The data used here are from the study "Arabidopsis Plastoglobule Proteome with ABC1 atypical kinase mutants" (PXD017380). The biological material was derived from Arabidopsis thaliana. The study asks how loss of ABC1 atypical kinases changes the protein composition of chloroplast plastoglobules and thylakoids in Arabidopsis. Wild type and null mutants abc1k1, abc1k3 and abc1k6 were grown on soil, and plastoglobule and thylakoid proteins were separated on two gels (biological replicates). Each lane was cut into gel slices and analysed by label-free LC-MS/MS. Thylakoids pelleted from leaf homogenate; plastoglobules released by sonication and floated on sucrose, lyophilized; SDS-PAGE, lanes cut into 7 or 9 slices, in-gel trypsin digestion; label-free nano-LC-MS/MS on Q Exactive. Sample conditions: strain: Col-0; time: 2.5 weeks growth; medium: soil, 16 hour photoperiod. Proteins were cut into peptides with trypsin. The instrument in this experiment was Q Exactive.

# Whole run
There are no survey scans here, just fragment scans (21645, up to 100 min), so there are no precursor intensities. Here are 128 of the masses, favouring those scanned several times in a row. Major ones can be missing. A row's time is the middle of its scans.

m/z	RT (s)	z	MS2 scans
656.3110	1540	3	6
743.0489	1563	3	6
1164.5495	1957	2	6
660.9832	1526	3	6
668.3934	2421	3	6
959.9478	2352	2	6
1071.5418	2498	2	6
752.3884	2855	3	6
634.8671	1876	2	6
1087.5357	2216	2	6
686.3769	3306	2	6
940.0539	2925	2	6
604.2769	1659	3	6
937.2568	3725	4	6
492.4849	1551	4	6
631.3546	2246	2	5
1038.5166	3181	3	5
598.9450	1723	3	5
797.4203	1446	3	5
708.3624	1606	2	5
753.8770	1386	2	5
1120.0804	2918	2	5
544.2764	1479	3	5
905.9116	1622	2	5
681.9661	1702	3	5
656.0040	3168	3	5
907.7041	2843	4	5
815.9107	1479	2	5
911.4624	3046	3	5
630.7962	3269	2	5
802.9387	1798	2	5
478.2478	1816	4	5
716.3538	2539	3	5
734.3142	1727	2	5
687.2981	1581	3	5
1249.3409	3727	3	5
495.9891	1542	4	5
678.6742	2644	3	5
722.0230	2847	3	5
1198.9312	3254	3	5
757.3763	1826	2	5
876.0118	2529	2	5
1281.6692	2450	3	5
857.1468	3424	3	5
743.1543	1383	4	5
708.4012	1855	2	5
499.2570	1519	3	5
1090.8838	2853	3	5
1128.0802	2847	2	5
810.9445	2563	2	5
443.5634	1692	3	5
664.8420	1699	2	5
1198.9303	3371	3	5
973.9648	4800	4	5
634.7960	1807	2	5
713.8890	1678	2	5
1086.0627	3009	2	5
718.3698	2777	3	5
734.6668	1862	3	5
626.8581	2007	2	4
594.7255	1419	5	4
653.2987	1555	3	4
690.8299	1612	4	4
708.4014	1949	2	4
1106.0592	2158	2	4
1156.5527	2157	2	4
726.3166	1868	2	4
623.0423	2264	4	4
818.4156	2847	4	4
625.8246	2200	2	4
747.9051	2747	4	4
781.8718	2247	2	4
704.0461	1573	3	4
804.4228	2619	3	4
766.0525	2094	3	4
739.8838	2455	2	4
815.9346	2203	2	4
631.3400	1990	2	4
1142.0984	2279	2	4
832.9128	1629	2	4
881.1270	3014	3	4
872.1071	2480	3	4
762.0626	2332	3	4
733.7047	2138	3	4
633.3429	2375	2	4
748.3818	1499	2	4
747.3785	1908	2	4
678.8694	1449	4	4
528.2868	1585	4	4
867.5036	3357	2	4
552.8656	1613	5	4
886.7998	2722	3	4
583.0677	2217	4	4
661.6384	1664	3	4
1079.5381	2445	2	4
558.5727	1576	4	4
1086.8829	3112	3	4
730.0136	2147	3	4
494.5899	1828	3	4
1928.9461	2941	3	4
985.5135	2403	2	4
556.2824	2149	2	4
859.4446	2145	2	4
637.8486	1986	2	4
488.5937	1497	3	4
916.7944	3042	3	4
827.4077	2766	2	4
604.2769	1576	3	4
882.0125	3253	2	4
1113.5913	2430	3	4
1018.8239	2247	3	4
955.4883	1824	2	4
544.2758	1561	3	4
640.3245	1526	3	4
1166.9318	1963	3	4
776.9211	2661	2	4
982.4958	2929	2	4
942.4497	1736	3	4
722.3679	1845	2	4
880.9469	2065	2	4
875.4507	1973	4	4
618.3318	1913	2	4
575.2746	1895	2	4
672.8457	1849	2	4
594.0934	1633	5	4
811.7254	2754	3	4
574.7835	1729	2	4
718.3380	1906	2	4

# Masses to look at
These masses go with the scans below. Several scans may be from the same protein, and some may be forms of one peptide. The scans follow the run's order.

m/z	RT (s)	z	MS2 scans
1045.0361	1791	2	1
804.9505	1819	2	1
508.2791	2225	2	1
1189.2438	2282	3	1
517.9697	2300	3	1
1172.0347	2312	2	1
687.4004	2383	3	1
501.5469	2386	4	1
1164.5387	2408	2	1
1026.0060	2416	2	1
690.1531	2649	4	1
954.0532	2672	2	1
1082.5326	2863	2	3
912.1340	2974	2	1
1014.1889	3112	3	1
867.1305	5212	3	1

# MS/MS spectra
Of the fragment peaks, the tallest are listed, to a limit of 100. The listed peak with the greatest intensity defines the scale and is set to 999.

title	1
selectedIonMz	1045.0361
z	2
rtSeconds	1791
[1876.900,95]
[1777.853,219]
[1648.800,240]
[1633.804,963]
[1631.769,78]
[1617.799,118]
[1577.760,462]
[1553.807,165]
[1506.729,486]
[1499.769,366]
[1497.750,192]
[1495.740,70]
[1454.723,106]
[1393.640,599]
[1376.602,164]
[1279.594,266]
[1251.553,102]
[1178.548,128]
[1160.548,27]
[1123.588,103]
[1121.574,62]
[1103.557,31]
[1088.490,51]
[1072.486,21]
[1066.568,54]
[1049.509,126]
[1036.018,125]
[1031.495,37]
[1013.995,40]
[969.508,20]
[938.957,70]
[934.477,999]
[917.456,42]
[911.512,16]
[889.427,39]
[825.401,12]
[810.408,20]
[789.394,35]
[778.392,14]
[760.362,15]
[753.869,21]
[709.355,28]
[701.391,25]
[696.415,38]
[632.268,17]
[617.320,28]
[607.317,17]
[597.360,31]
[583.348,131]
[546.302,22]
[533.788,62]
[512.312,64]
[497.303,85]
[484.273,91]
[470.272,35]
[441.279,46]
What each peak is: y4 (546.302), y5 +Y (709.355), y7 +PQ (934.477), y8 +D (1049.509), y9 +E (1178.548), y10 +T (1279.594), y11 +N (1393.640), y12 +L (1506.729), y12++ (753.869), y13 +A (1577.760), y13++ (789.394), y14 +A (1648.800), y15 +E (1777.853), y15++ (889.427), y16 +V (1876.900), y16++ (938.957), b4 (441.279), b5 +A (512.312), b6 +A (583.348), b9 +LNT (911.512), y7-NH3 (917.456), y8-H2O (1031.495), y9-H2O (1160.548), y11-NH3 (1376.602), y14-NH3 (1631.769), precursor-H2O++ (1036.018), internal PQYQD (632.268), internal PQYQDK (760.362)
Best candidate: VIVEAALNTEDPQYQDKR
Conf.: very high, 99%
Close rivals: none
Protein: COP9 signalosome complex subunit 3 (AT9943_LOCUS19111, A0A7G2FEI6)

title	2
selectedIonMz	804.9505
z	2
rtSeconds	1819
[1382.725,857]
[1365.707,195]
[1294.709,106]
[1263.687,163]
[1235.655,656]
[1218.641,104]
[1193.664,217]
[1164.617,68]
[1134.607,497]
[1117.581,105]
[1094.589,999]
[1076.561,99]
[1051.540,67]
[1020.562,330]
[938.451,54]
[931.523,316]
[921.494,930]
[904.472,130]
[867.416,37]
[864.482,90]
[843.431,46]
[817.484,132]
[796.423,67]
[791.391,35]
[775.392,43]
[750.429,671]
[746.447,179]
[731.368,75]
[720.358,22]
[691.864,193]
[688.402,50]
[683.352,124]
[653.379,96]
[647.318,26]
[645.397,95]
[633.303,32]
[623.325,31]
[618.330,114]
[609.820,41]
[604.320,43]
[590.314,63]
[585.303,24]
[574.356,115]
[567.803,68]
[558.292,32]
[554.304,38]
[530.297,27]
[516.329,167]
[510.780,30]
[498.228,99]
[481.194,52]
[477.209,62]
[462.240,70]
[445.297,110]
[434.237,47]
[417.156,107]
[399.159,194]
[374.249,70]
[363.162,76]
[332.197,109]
What each peak is: y3 +GQK (332.197), y6 +HAL (653.379), y7 +P (750.429), y8 +N (864.482), y9 +G (921.494), y10 +V (1020.562), y10++ (510.780), y11 +N (1134.607), y11++ (567.803), y12 +T (1235.655), y12++ (618.330), y13 +F (1382.725), y13++ (691.864), b3 +IIF (374.249), b6 +TNV (688.402), b11 (1164.617), y9-NH3 (904.472), y11-NH3 (1117.581), y12-NH3 (1218.641), y12-NH3++ (609.820), y13-NH3 (1365.707), y13-NH3++ (683.352), b10-NH3 (1076.561), precursor-NH3++ (796.423), internal FTNV (462.240), internal PHALGQ (604.320)
Best candidate: IIFTNVGNPHALGQK
Conf.: very high, 99%
Close rivals: none
Protein: Glutamate--glyoxylate aminotransferase 1 (GGAT1, Q9LR30) (or a close relative)

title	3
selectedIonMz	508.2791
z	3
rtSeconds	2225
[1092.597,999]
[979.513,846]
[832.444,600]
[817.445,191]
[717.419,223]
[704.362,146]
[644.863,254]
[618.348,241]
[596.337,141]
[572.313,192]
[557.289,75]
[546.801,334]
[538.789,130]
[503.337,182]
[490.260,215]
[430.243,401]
What each peak is: y5 (618.348), y6 +V (717.419), y7 +D (832.444), y8 +F (979.513), y8++ (490.260), y9 +L (1092.597), y9++ (546.801), y10++ +V (596.337), y11++ +P (644.863), y11+++ (430.243), internal PVLFD (572.313)
Best candidate: SFPVLFDVDKVEK
Conf.: very high, 99%
Close rivals: none
Protein: Allene oxide synthase, chloroplastic (CYP74A, Q96242)

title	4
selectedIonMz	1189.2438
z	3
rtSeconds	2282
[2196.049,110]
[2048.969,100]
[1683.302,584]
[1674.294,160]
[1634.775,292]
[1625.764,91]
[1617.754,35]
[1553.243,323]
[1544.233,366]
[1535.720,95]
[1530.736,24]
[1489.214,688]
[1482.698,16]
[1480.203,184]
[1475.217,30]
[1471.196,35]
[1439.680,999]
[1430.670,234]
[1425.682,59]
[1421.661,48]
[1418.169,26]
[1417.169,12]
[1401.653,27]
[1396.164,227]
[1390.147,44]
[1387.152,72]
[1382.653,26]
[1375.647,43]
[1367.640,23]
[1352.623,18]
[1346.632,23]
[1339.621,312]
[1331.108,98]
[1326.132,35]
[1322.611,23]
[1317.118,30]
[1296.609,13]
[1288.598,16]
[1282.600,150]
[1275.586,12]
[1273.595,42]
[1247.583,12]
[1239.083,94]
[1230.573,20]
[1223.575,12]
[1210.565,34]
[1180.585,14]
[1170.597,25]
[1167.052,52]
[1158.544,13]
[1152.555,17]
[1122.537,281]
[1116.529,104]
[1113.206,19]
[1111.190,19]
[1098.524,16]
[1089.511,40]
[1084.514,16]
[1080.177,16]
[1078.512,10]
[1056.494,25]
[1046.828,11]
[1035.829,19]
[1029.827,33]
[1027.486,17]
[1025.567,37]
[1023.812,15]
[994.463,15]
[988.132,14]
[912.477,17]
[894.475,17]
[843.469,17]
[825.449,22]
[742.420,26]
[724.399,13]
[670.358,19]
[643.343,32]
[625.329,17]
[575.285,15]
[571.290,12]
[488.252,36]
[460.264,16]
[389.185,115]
What each peak is: y23++ (1382.653), y29++ (1617.754), y30++ +L (1674.294), b3 +W(diox)LG (389.185), b4 +V (488.252), b5 +S (575.285), b12 (1346.632), y27-H2O++ (1530.736)
Best candidate: W(diox)LGVSGLGWETQEEFEEFVDPPPTVESVITR
Conf.: very low, 25%
Close rivals: none of these (moderate, 75%)
Protein: Transducin family protein / WD-40 repeat family protein (At2g46560, F4IJ68), if the peptide is right

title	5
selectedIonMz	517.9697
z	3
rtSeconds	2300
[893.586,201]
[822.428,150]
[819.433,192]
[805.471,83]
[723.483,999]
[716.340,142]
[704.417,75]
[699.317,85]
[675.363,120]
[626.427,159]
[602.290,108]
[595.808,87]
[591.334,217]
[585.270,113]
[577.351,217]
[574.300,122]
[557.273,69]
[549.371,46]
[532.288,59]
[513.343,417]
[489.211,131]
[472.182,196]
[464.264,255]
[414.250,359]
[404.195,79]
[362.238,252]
What each peak is: y5 (513.343), y6 +I (626.427), y7 +P (723.483), y9 +GL (893.586), b7 (716.340), b7-NH3 (699.317), internal PGNYG (489.211)
Best candidate: NIPGNYGLPIVGPIK
Conf.: high, 90%
Close rivals: none
Protein: Allene oxide synthase, chloroplastic (CYP74A, Q96242)

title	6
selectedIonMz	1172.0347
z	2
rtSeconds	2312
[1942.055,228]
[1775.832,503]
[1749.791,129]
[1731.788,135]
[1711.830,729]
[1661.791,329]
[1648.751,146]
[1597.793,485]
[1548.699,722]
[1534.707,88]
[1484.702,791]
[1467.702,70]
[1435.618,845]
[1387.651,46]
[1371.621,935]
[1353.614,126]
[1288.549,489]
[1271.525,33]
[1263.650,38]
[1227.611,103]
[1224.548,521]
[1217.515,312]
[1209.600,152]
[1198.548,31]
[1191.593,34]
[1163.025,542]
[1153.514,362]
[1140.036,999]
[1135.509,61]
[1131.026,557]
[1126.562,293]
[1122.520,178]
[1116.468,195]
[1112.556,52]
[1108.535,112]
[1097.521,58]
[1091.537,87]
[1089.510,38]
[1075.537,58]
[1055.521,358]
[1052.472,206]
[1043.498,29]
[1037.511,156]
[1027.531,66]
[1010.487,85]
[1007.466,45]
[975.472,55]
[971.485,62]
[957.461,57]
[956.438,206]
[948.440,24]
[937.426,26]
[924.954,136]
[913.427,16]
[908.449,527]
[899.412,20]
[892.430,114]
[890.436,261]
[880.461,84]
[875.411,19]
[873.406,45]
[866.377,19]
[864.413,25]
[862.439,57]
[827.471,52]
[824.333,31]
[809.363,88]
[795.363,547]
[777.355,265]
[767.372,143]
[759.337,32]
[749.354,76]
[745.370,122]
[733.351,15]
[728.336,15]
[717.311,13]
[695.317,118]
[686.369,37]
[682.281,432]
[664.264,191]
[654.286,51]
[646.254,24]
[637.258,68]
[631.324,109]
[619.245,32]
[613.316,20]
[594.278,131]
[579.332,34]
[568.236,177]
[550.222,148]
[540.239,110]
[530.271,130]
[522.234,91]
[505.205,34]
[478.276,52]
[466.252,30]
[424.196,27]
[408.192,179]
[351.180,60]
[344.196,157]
What each peak is: y4 (408.192), y5 +W (594.278), y6 +T (695.317), y7 +N (809.363), y8 +F (956.438), y9 +C(cam) (1116.468), y10 +T (1217.515), y11 +A (1288.549), y12 +F (1435.618), y13 +L (1548.699), y14 +L (1661.791), y15 +N (1775.832), y17++ +TH (1007.466), b5 (568.236), b6 +N (682.281), b7 +L (795.363), b8 +L (908.449), b9 +F (1055.521), b10 +A (1126.562), b11 +T (1227.611), b12 +C(cam) (1387.651), b13 +F (1534.707), b14 +N (1648.751), b15 +T (1749.791), b15++ (875.411), y4-CH4SO (344.196), y5-CH4SO (530.271), y6-CH4SO (631.324), y7-CH4SO (745.370), y8-CH4SO (892.430), y9-CH4SO (1052.472), y10-CH4SO (1153.514), y11-CH4SO (1224.548), y11-NH3 (1271.525), y12-CH4SO (1371.621), y13-CH4SO (1484.702), y14-CH4SO (1597.793), y15-CH4SO (1711.830), y16-NH3++ (948.440), y17-CH4SO++ (975.472), b5-H2O (550.222), b6-H2O (664.264), b7-H2O (777.355), b8-H2O (890.436), b9-H2O (1037.511), b10-H2O (1108.535), b11-H2O (1209.600), b13-NH3++ (759.337), b15-H2O (1731.788), a6 (654.286), a7 (767.372), a8 (880.461), a9 (1027.531), precursor-CH4SO++ (1140.036), precursor-H2O++ (1163.025), internal ATHN (424.196), internal HNLL (478.276)
Best candidate: EEATHNLLFATC(cam)FNTWGGM(ox)K
Conf.: very high, 99%
Close rivals: none
Protein: Allene oxide synthase, chloroplastic (CYP74A, Q96242)

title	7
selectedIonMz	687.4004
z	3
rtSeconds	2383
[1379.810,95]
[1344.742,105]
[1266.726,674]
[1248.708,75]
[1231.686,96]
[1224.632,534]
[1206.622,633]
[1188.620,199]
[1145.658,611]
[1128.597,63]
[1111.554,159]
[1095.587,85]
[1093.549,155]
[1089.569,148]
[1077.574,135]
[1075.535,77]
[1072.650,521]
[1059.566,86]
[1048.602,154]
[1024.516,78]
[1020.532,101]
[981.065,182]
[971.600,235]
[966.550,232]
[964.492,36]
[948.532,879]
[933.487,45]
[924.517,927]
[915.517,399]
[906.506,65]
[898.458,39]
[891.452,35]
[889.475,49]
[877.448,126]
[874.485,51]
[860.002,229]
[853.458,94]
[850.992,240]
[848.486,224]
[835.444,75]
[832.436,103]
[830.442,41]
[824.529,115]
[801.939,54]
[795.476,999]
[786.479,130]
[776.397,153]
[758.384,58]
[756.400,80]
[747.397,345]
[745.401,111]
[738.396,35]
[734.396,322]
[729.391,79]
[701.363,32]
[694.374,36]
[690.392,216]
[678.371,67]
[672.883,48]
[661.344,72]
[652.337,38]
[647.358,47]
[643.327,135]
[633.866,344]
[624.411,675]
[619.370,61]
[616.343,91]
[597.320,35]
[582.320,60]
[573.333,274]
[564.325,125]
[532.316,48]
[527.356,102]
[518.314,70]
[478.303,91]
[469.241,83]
What each peak is: y5 (527.356), y6 +P (624.411), y8 +SL (824.529), y9 +F (971.600), y10 +T (1072.650), y11 +H(cam) (1266.726), y11++ (633.866), y12 +I (1379.810), y14++ +PL (795.476), y15++ +E (860.002), y16++ +E (924.517), y17++ +I (981.065), y11-H2O (1248.708), y14-H2O++ (786.479), y15-H2O++ (850.992), y16-H2O++ (915.517), b17-H2O++ (948.532), internal PPALV (478.303), internal PLIH(cam) (518.314)
Best candidate: VIEEPLIH(cam)TFSLPPALVK
Conf.: high, 90%
Close rivals: none
Protein: Allene oxide synthase, chloroplastic (CYP74A, Q96242)

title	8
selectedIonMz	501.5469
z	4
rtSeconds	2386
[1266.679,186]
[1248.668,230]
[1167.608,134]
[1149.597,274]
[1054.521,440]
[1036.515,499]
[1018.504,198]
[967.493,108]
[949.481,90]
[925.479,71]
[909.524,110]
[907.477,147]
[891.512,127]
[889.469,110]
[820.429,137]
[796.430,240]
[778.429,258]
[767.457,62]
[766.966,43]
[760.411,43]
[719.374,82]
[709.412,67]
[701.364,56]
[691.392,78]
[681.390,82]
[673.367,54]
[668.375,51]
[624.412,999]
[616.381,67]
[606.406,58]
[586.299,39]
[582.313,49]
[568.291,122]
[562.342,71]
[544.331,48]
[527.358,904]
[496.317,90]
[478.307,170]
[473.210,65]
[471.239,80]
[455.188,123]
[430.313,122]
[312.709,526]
Against scan 7, this peptide measures about 57.02 Da lighter. Shared peaks include scan 7's y5 and y6. Shifted by that mass, divided by the ion's charge: that scan's y14++ to 766.966.
What each peak is: y5 (527.358), y6 +P (624.412), y6++ (312.709), y14++ (766.966), b6 (681.390), b11 (1266.679), b11-H2O (1248.668), b14-H2O++ (778.429), internal PPALV (478.307)
Best candidate: VIEEPLIHTFSLPPALVK
Conf.: high, 90%
Close rivals: none
Protein: Allene oxide synthase, chloroplastic (CYP74A, Q96242)

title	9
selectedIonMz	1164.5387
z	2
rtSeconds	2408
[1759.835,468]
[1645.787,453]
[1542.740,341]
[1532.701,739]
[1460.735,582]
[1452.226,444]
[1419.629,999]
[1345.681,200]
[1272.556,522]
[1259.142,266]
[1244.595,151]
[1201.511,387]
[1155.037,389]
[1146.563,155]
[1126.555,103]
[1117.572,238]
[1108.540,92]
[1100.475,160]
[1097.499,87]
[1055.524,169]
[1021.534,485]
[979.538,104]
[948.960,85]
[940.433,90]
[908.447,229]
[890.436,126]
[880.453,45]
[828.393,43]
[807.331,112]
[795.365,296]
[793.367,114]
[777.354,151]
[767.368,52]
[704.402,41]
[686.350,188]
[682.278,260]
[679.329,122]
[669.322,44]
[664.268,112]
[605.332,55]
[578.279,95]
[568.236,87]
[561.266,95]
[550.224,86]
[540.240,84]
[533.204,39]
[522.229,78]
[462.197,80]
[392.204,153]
What each peak is: y4 (392.204), y5 +W (578.279), y6 +T (679.329), y7 +N (793.367), y8 +F (940.433), y9 +C(cam) (1100.475), y10 +T (1201.511), y11 +A (1272.556), y12 +F (1419.629), y13 +L (1532.701), y14 +L (1645.787), y15 +N (1759.835), y16++ +H (948.960), b5 (568.236), b6 +N (682.278), b7 +L (795.365), b8 +L (908.447), b9 +F (1055.524), b10 +A (1126.555), b5-H2O (550.224), b6-H2O (664.268), b7-H2O (777.354), b8-H2O (890.436), b10-H2O (1108.540), a5 (540.240), a7 (767.368), a8 (880.453), precursor-H2O++ (1155.037)
Best candidate: EEATHNLLFATC(cam)FNTWGGMK isolated at M+1
Conf.: very high, 99%
Close rivals: none
Protein: Allene oxide synthase, chloroplastic (CYP74A, Q96242)

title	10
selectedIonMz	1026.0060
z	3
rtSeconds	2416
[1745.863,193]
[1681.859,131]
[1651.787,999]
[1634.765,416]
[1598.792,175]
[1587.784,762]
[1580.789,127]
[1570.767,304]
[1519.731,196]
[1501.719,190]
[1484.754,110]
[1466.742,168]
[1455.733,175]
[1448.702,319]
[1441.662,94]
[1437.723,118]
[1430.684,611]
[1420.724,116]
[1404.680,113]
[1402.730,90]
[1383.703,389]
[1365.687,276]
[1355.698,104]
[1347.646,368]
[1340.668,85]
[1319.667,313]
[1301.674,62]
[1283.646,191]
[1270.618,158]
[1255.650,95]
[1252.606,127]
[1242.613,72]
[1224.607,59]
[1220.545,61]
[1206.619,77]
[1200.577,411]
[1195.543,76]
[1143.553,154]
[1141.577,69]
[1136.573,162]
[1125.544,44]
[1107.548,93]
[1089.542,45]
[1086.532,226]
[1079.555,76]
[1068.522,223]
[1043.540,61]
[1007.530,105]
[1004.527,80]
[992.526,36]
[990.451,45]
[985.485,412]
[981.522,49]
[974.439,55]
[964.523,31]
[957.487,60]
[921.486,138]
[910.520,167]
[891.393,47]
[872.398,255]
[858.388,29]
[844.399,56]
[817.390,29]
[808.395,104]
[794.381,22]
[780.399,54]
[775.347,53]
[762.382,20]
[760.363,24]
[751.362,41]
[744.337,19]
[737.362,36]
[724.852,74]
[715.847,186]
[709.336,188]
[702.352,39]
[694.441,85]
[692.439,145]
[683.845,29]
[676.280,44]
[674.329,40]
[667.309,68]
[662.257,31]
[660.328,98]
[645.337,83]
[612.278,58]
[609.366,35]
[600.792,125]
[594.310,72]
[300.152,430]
What each peak is: -
Best candidate: not identified

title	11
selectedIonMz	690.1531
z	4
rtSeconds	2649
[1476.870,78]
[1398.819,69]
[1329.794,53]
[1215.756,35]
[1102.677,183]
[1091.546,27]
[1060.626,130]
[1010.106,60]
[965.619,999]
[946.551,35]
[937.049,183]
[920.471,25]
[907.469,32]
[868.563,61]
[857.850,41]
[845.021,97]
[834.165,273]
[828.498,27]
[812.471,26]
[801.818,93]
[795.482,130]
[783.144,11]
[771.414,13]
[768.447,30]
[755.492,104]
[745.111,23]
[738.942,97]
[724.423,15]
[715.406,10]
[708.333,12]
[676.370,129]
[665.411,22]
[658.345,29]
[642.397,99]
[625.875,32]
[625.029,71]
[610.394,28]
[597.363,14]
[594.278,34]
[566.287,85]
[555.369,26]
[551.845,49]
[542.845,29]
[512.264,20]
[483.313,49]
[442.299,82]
What each peak is: y5 (555.369), y6 +S (642.397), y7 +L (755.492), y8 +L (868.563), y9 +P (965.619), y9++ (483.313), y10 +H (1102.677), y10++ (551.845), y11 +L (1215.756), y12 +N (1329.794), y12++ (665.411), y13 +F (1476.870), y13++ (738.942), y14++ +L (795.482), y15++ +V (845.021), y17++ +KW(ox) (1010.106), y18++ +T (1060.626), y19+++ +I (745.111), y21+++ +GL (801.818), y22+++ +P (834.165), y22++++ (625.875), y23+++ +A (857.850), y10-H2O++ (542.845), y16-H2O++ (937.049), internal FNLH (512.264), internal PGLITK (610.394)
Best candidate: ADAPGLITKW(ox)VLFNLHPLLSIGLPR
Conf.: moderate, 65%
Close rivals: none of these (very low, 35%)
Protein: Allene oxide synthase, chloroplastic (CYP74A, Q96242), if the peptide is right

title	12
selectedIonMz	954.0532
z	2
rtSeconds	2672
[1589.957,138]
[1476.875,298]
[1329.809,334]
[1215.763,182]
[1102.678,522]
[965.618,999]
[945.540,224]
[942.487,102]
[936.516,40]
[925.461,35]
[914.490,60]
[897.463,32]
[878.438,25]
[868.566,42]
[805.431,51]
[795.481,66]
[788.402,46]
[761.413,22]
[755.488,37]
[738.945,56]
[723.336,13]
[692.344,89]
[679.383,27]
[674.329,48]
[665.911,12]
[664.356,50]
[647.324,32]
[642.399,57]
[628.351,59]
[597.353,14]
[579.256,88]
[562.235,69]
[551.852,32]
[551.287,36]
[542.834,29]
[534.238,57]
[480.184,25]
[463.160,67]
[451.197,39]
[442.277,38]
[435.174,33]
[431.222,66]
What each peak is: y4 (442.277), y6 +SI (642.399), y7 +L (755.488), y8 +L (868.566), y9 +P (965.618), y10 +H (1102.678), y11 +L (1215.763), y12 +N (1329.809), y13 +F (1476.875), y13++ (738.945), y14 +L (1589.957), y14++ (795.481), b5 (692.344), b6 +L (805.431), b7 +H (942.487), y10-H2O++ (542.834), b5-H2O (674.329), b6-NH3 (788.402), b7-NH3 (925.461), a7 (914.490), precursor-NH3++ (945.540)
Best candidate: W(diox)VLFNLHPLLSIGLPR
Conf.: high, 90%
Close rivals: none
Protein: Allene oxide synthase, chloroplastic (CYP74A, Q96242)

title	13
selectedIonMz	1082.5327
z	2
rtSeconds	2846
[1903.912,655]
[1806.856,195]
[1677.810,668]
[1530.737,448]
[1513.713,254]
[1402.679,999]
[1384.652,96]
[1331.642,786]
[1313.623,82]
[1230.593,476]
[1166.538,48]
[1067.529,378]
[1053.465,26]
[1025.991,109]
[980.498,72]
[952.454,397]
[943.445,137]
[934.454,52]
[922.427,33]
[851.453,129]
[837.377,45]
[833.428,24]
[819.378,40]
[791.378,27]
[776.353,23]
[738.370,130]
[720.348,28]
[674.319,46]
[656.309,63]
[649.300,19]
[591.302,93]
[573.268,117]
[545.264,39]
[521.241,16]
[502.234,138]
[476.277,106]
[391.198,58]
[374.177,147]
What each peak is: y4 (476.277), y5 +D (591.302), y6 +F (738.370), y7 +L (851.453), y8 +E (980.498), y9 +S (1067.529), y10 +Y (1230.593), y11 +T (1331.642), y12 +A (1402.679), y13 +Q (1530.737), y14 +F (1677.810), y15 +E (1806.856), y16 +P (1903.912), y16++ (952.454), y17++ +F (1025.991), b7 (833.428), b11 (1313.623), y13-NH3 (1513.713), y16-H2O++ (943.445), internal PEFQ (502.234), internal FPEF (521.241), internal PEFQA (573.268), internal PEFQAT (674.319)
Best candidate: IFPEFQATYSELFDSLEK
Conf.: very high, 99%
Close rivals: none
Protein: Allene oxide synthase, chloroplastic (CYP74A, Q96242)

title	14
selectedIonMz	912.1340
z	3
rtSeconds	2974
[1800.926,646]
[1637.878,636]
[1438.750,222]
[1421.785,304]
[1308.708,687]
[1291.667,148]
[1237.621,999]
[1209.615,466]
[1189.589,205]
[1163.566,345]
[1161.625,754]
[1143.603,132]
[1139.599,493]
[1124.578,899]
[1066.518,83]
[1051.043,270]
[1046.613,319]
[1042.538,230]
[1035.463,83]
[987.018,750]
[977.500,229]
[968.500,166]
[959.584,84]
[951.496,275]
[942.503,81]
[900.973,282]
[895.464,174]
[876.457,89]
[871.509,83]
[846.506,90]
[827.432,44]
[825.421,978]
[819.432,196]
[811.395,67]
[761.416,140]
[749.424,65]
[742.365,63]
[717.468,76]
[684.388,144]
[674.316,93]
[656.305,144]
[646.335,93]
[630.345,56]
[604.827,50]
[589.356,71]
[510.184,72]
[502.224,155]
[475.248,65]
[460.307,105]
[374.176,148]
Relative to scan 13, the neutral mass is about 570.33 Da heavier. Shifted by that mass: scan 13's y4 to 1046.613 (y9 here), y5 to 1161.625 (y10 here), y6 to 1308.708 (y11 here), y7 to 1421.785 (y12 here), y9 to 1637.878 (y14 here).
What each peak is: y4 (460.307), y5 +E (589.356), y7 +EK (846.506), y8 +L (959.584), y9 +S (1046.613), y10 +D (1161.625), y11 +F (1308.708), y12 +L (1421.785), y14 +SE (1637.878), y14++ (819.432), y15 +Y (1800.926), y15++ (900.973), y16++ +T (951.496), y17++ +A (987.018), y18++ +Q (1051.043), y19++ +F (1124.578), y21++ +PE (1237.621), y21+++ (825.421), y11-NH3 (1291.667), y11-NH3++ (646.335), y16-H2O++ (942.503), y18-NH3++ (1042.538), internal PEFQAT (674.316)
Best candidate: IFPEFQATYSELFDSLEKELSLK
Conf.: very high, 99%
Close rivals: none
Protein: Allene oxide synthase, chloroplastic (CYP74A, Q96242)

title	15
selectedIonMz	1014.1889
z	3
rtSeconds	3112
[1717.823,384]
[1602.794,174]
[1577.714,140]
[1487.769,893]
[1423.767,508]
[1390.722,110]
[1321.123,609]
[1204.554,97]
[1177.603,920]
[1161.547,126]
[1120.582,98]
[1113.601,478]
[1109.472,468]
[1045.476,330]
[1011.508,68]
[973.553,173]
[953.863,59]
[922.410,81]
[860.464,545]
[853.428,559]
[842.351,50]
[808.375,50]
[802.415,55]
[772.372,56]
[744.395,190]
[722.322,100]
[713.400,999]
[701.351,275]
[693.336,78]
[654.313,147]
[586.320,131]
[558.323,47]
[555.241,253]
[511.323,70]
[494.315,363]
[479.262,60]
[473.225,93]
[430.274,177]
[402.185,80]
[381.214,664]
What each peak is: y4 (430.274), y7 +PAD (713.400), y8 +F (860.464), y9 +L (973.553), y10 +M(ox) (1120.582), y11 +G (1177.603), y13 +NV (1390.722), y14 +P (1487.769), y14++ (744.395), y15 +D (1602.794), y16 +D (1717.823), b4 (381.214), b8 (853.428), y11-CH4SO (1113.601), y14-CH4SO (1423.767), internal PFLLDD (701.351)
Best candidate: (pyro)-QVVALC(cam)QAPFLLDDPNVGM(ox)LFPADAIAR
Conf.: high, 90%
Close rivals: none
Protein: Glutamate--glyoxylate aminotransferase 1 (GGAT1, Q9LR30)

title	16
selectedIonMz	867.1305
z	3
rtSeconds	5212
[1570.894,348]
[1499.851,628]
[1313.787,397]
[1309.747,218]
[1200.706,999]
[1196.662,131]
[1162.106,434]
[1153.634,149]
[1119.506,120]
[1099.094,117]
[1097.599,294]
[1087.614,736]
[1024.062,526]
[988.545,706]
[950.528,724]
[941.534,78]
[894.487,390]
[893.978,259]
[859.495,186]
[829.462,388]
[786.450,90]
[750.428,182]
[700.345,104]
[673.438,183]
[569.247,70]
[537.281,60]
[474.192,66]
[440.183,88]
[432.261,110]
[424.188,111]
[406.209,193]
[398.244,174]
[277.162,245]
What each peak is: y4 (432.261), y6 +KL (673.438), y8 +AD (859.495), y9 +E (988.545), y10 +V (1087.614), y11 +L (1200.706), y12 +I (1313.787), y14 +GE (1499.851), y14++ (750.428), y15 +A (1570.894), y16++ +S (829.462), y17++ +E (893.978), y18++ +L (950.528), y19++ +F (1024.062), y20++ +F (1097.599), y21++ +E (1162.106), b5 (700.345), y18-H2O++ (941.534), internal EFF (424.188), internal YEF (440.183), y17++ M+1 (894.487)
Best candidate: LYEFFLESAGEILVEADKLGISR
Conf.: very high, 99%
Close rivals: none
Protein: Allene oxide synthase, chloroplastic (CYP74A, Q96242)

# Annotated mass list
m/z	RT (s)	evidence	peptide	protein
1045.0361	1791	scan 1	VIVEAALNTEDPQYQDKR	COP9 signalosome complex subunit 3 (A0A7G2FEI6)
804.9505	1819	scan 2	IIFTNVGNPHALGQK	GGAT1 (or a close relative)
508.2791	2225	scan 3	SFPVLFDVDKVEK	CYP74A
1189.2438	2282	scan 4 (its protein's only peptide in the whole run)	W(diox)LGVSGLGWETQEEFEEFVDPPPTVESVITR (only a guess)	Transducin family protein / WD-40 repeat family protein (F4IJ68), if the peptide is right (rests on one peptide)
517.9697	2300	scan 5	NIPGNYGLPIVGPIK	CYP74A
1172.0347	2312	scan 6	EEATHNLLFATC(cam)FNTWGGM(ox)K	CYP74A
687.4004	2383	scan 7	VIEEPLIH(cam)TFSLPPALVK	CYP74A
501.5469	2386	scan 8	VIEEPLIHTFSLPPALVK	CYP74A
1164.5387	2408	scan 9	EEATHNLLFATC(cam)FNTWGGMK isolated at M+1	CYP74A
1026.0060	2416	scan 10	unassigned	-
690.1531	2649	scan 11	ADAPGLITKW(ox)VLFNLHPLLSIGLPR (uncertain)	CYP74A, if the peptide is right
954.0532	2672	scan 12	W(diox)VLFNLHPLLSIGLPR	CYP74A
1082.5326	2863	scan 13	IFPEFQATYSELFDSLEK	CYP74A
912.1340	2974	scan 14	IFPEFQATYSELFDSLEKELSLK	CYP74A
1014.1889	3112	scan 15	(pyro)-QVVALC(cam)QAPFLLDDPNVGM(ox)LFPADAIAR	GGAT1
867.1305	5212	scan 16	LYEFFLESAGEILVEADKLGISR	CYP74A

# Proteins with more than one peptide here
- Scans 2 and 15: 2 peptides of Glutamate--glyoxylate aminotransferase 1 (GGAT1, Q9LR30). These scans cover residues 40-54 and 61-88 of its 481 residues. 1 of the peptides could also come from a close relative.
- Scans 3, 5, 6, 7, 8, 9, 12, 13, 14 and 16: 8 peptides of Allene oxide synthase, chloroplastic (CYP74A, Q96242). These scans cover residues 56-70, 121-133, 182-204, 246-279 and 285-327 of its 518 residues. Scan 11 may belong here too.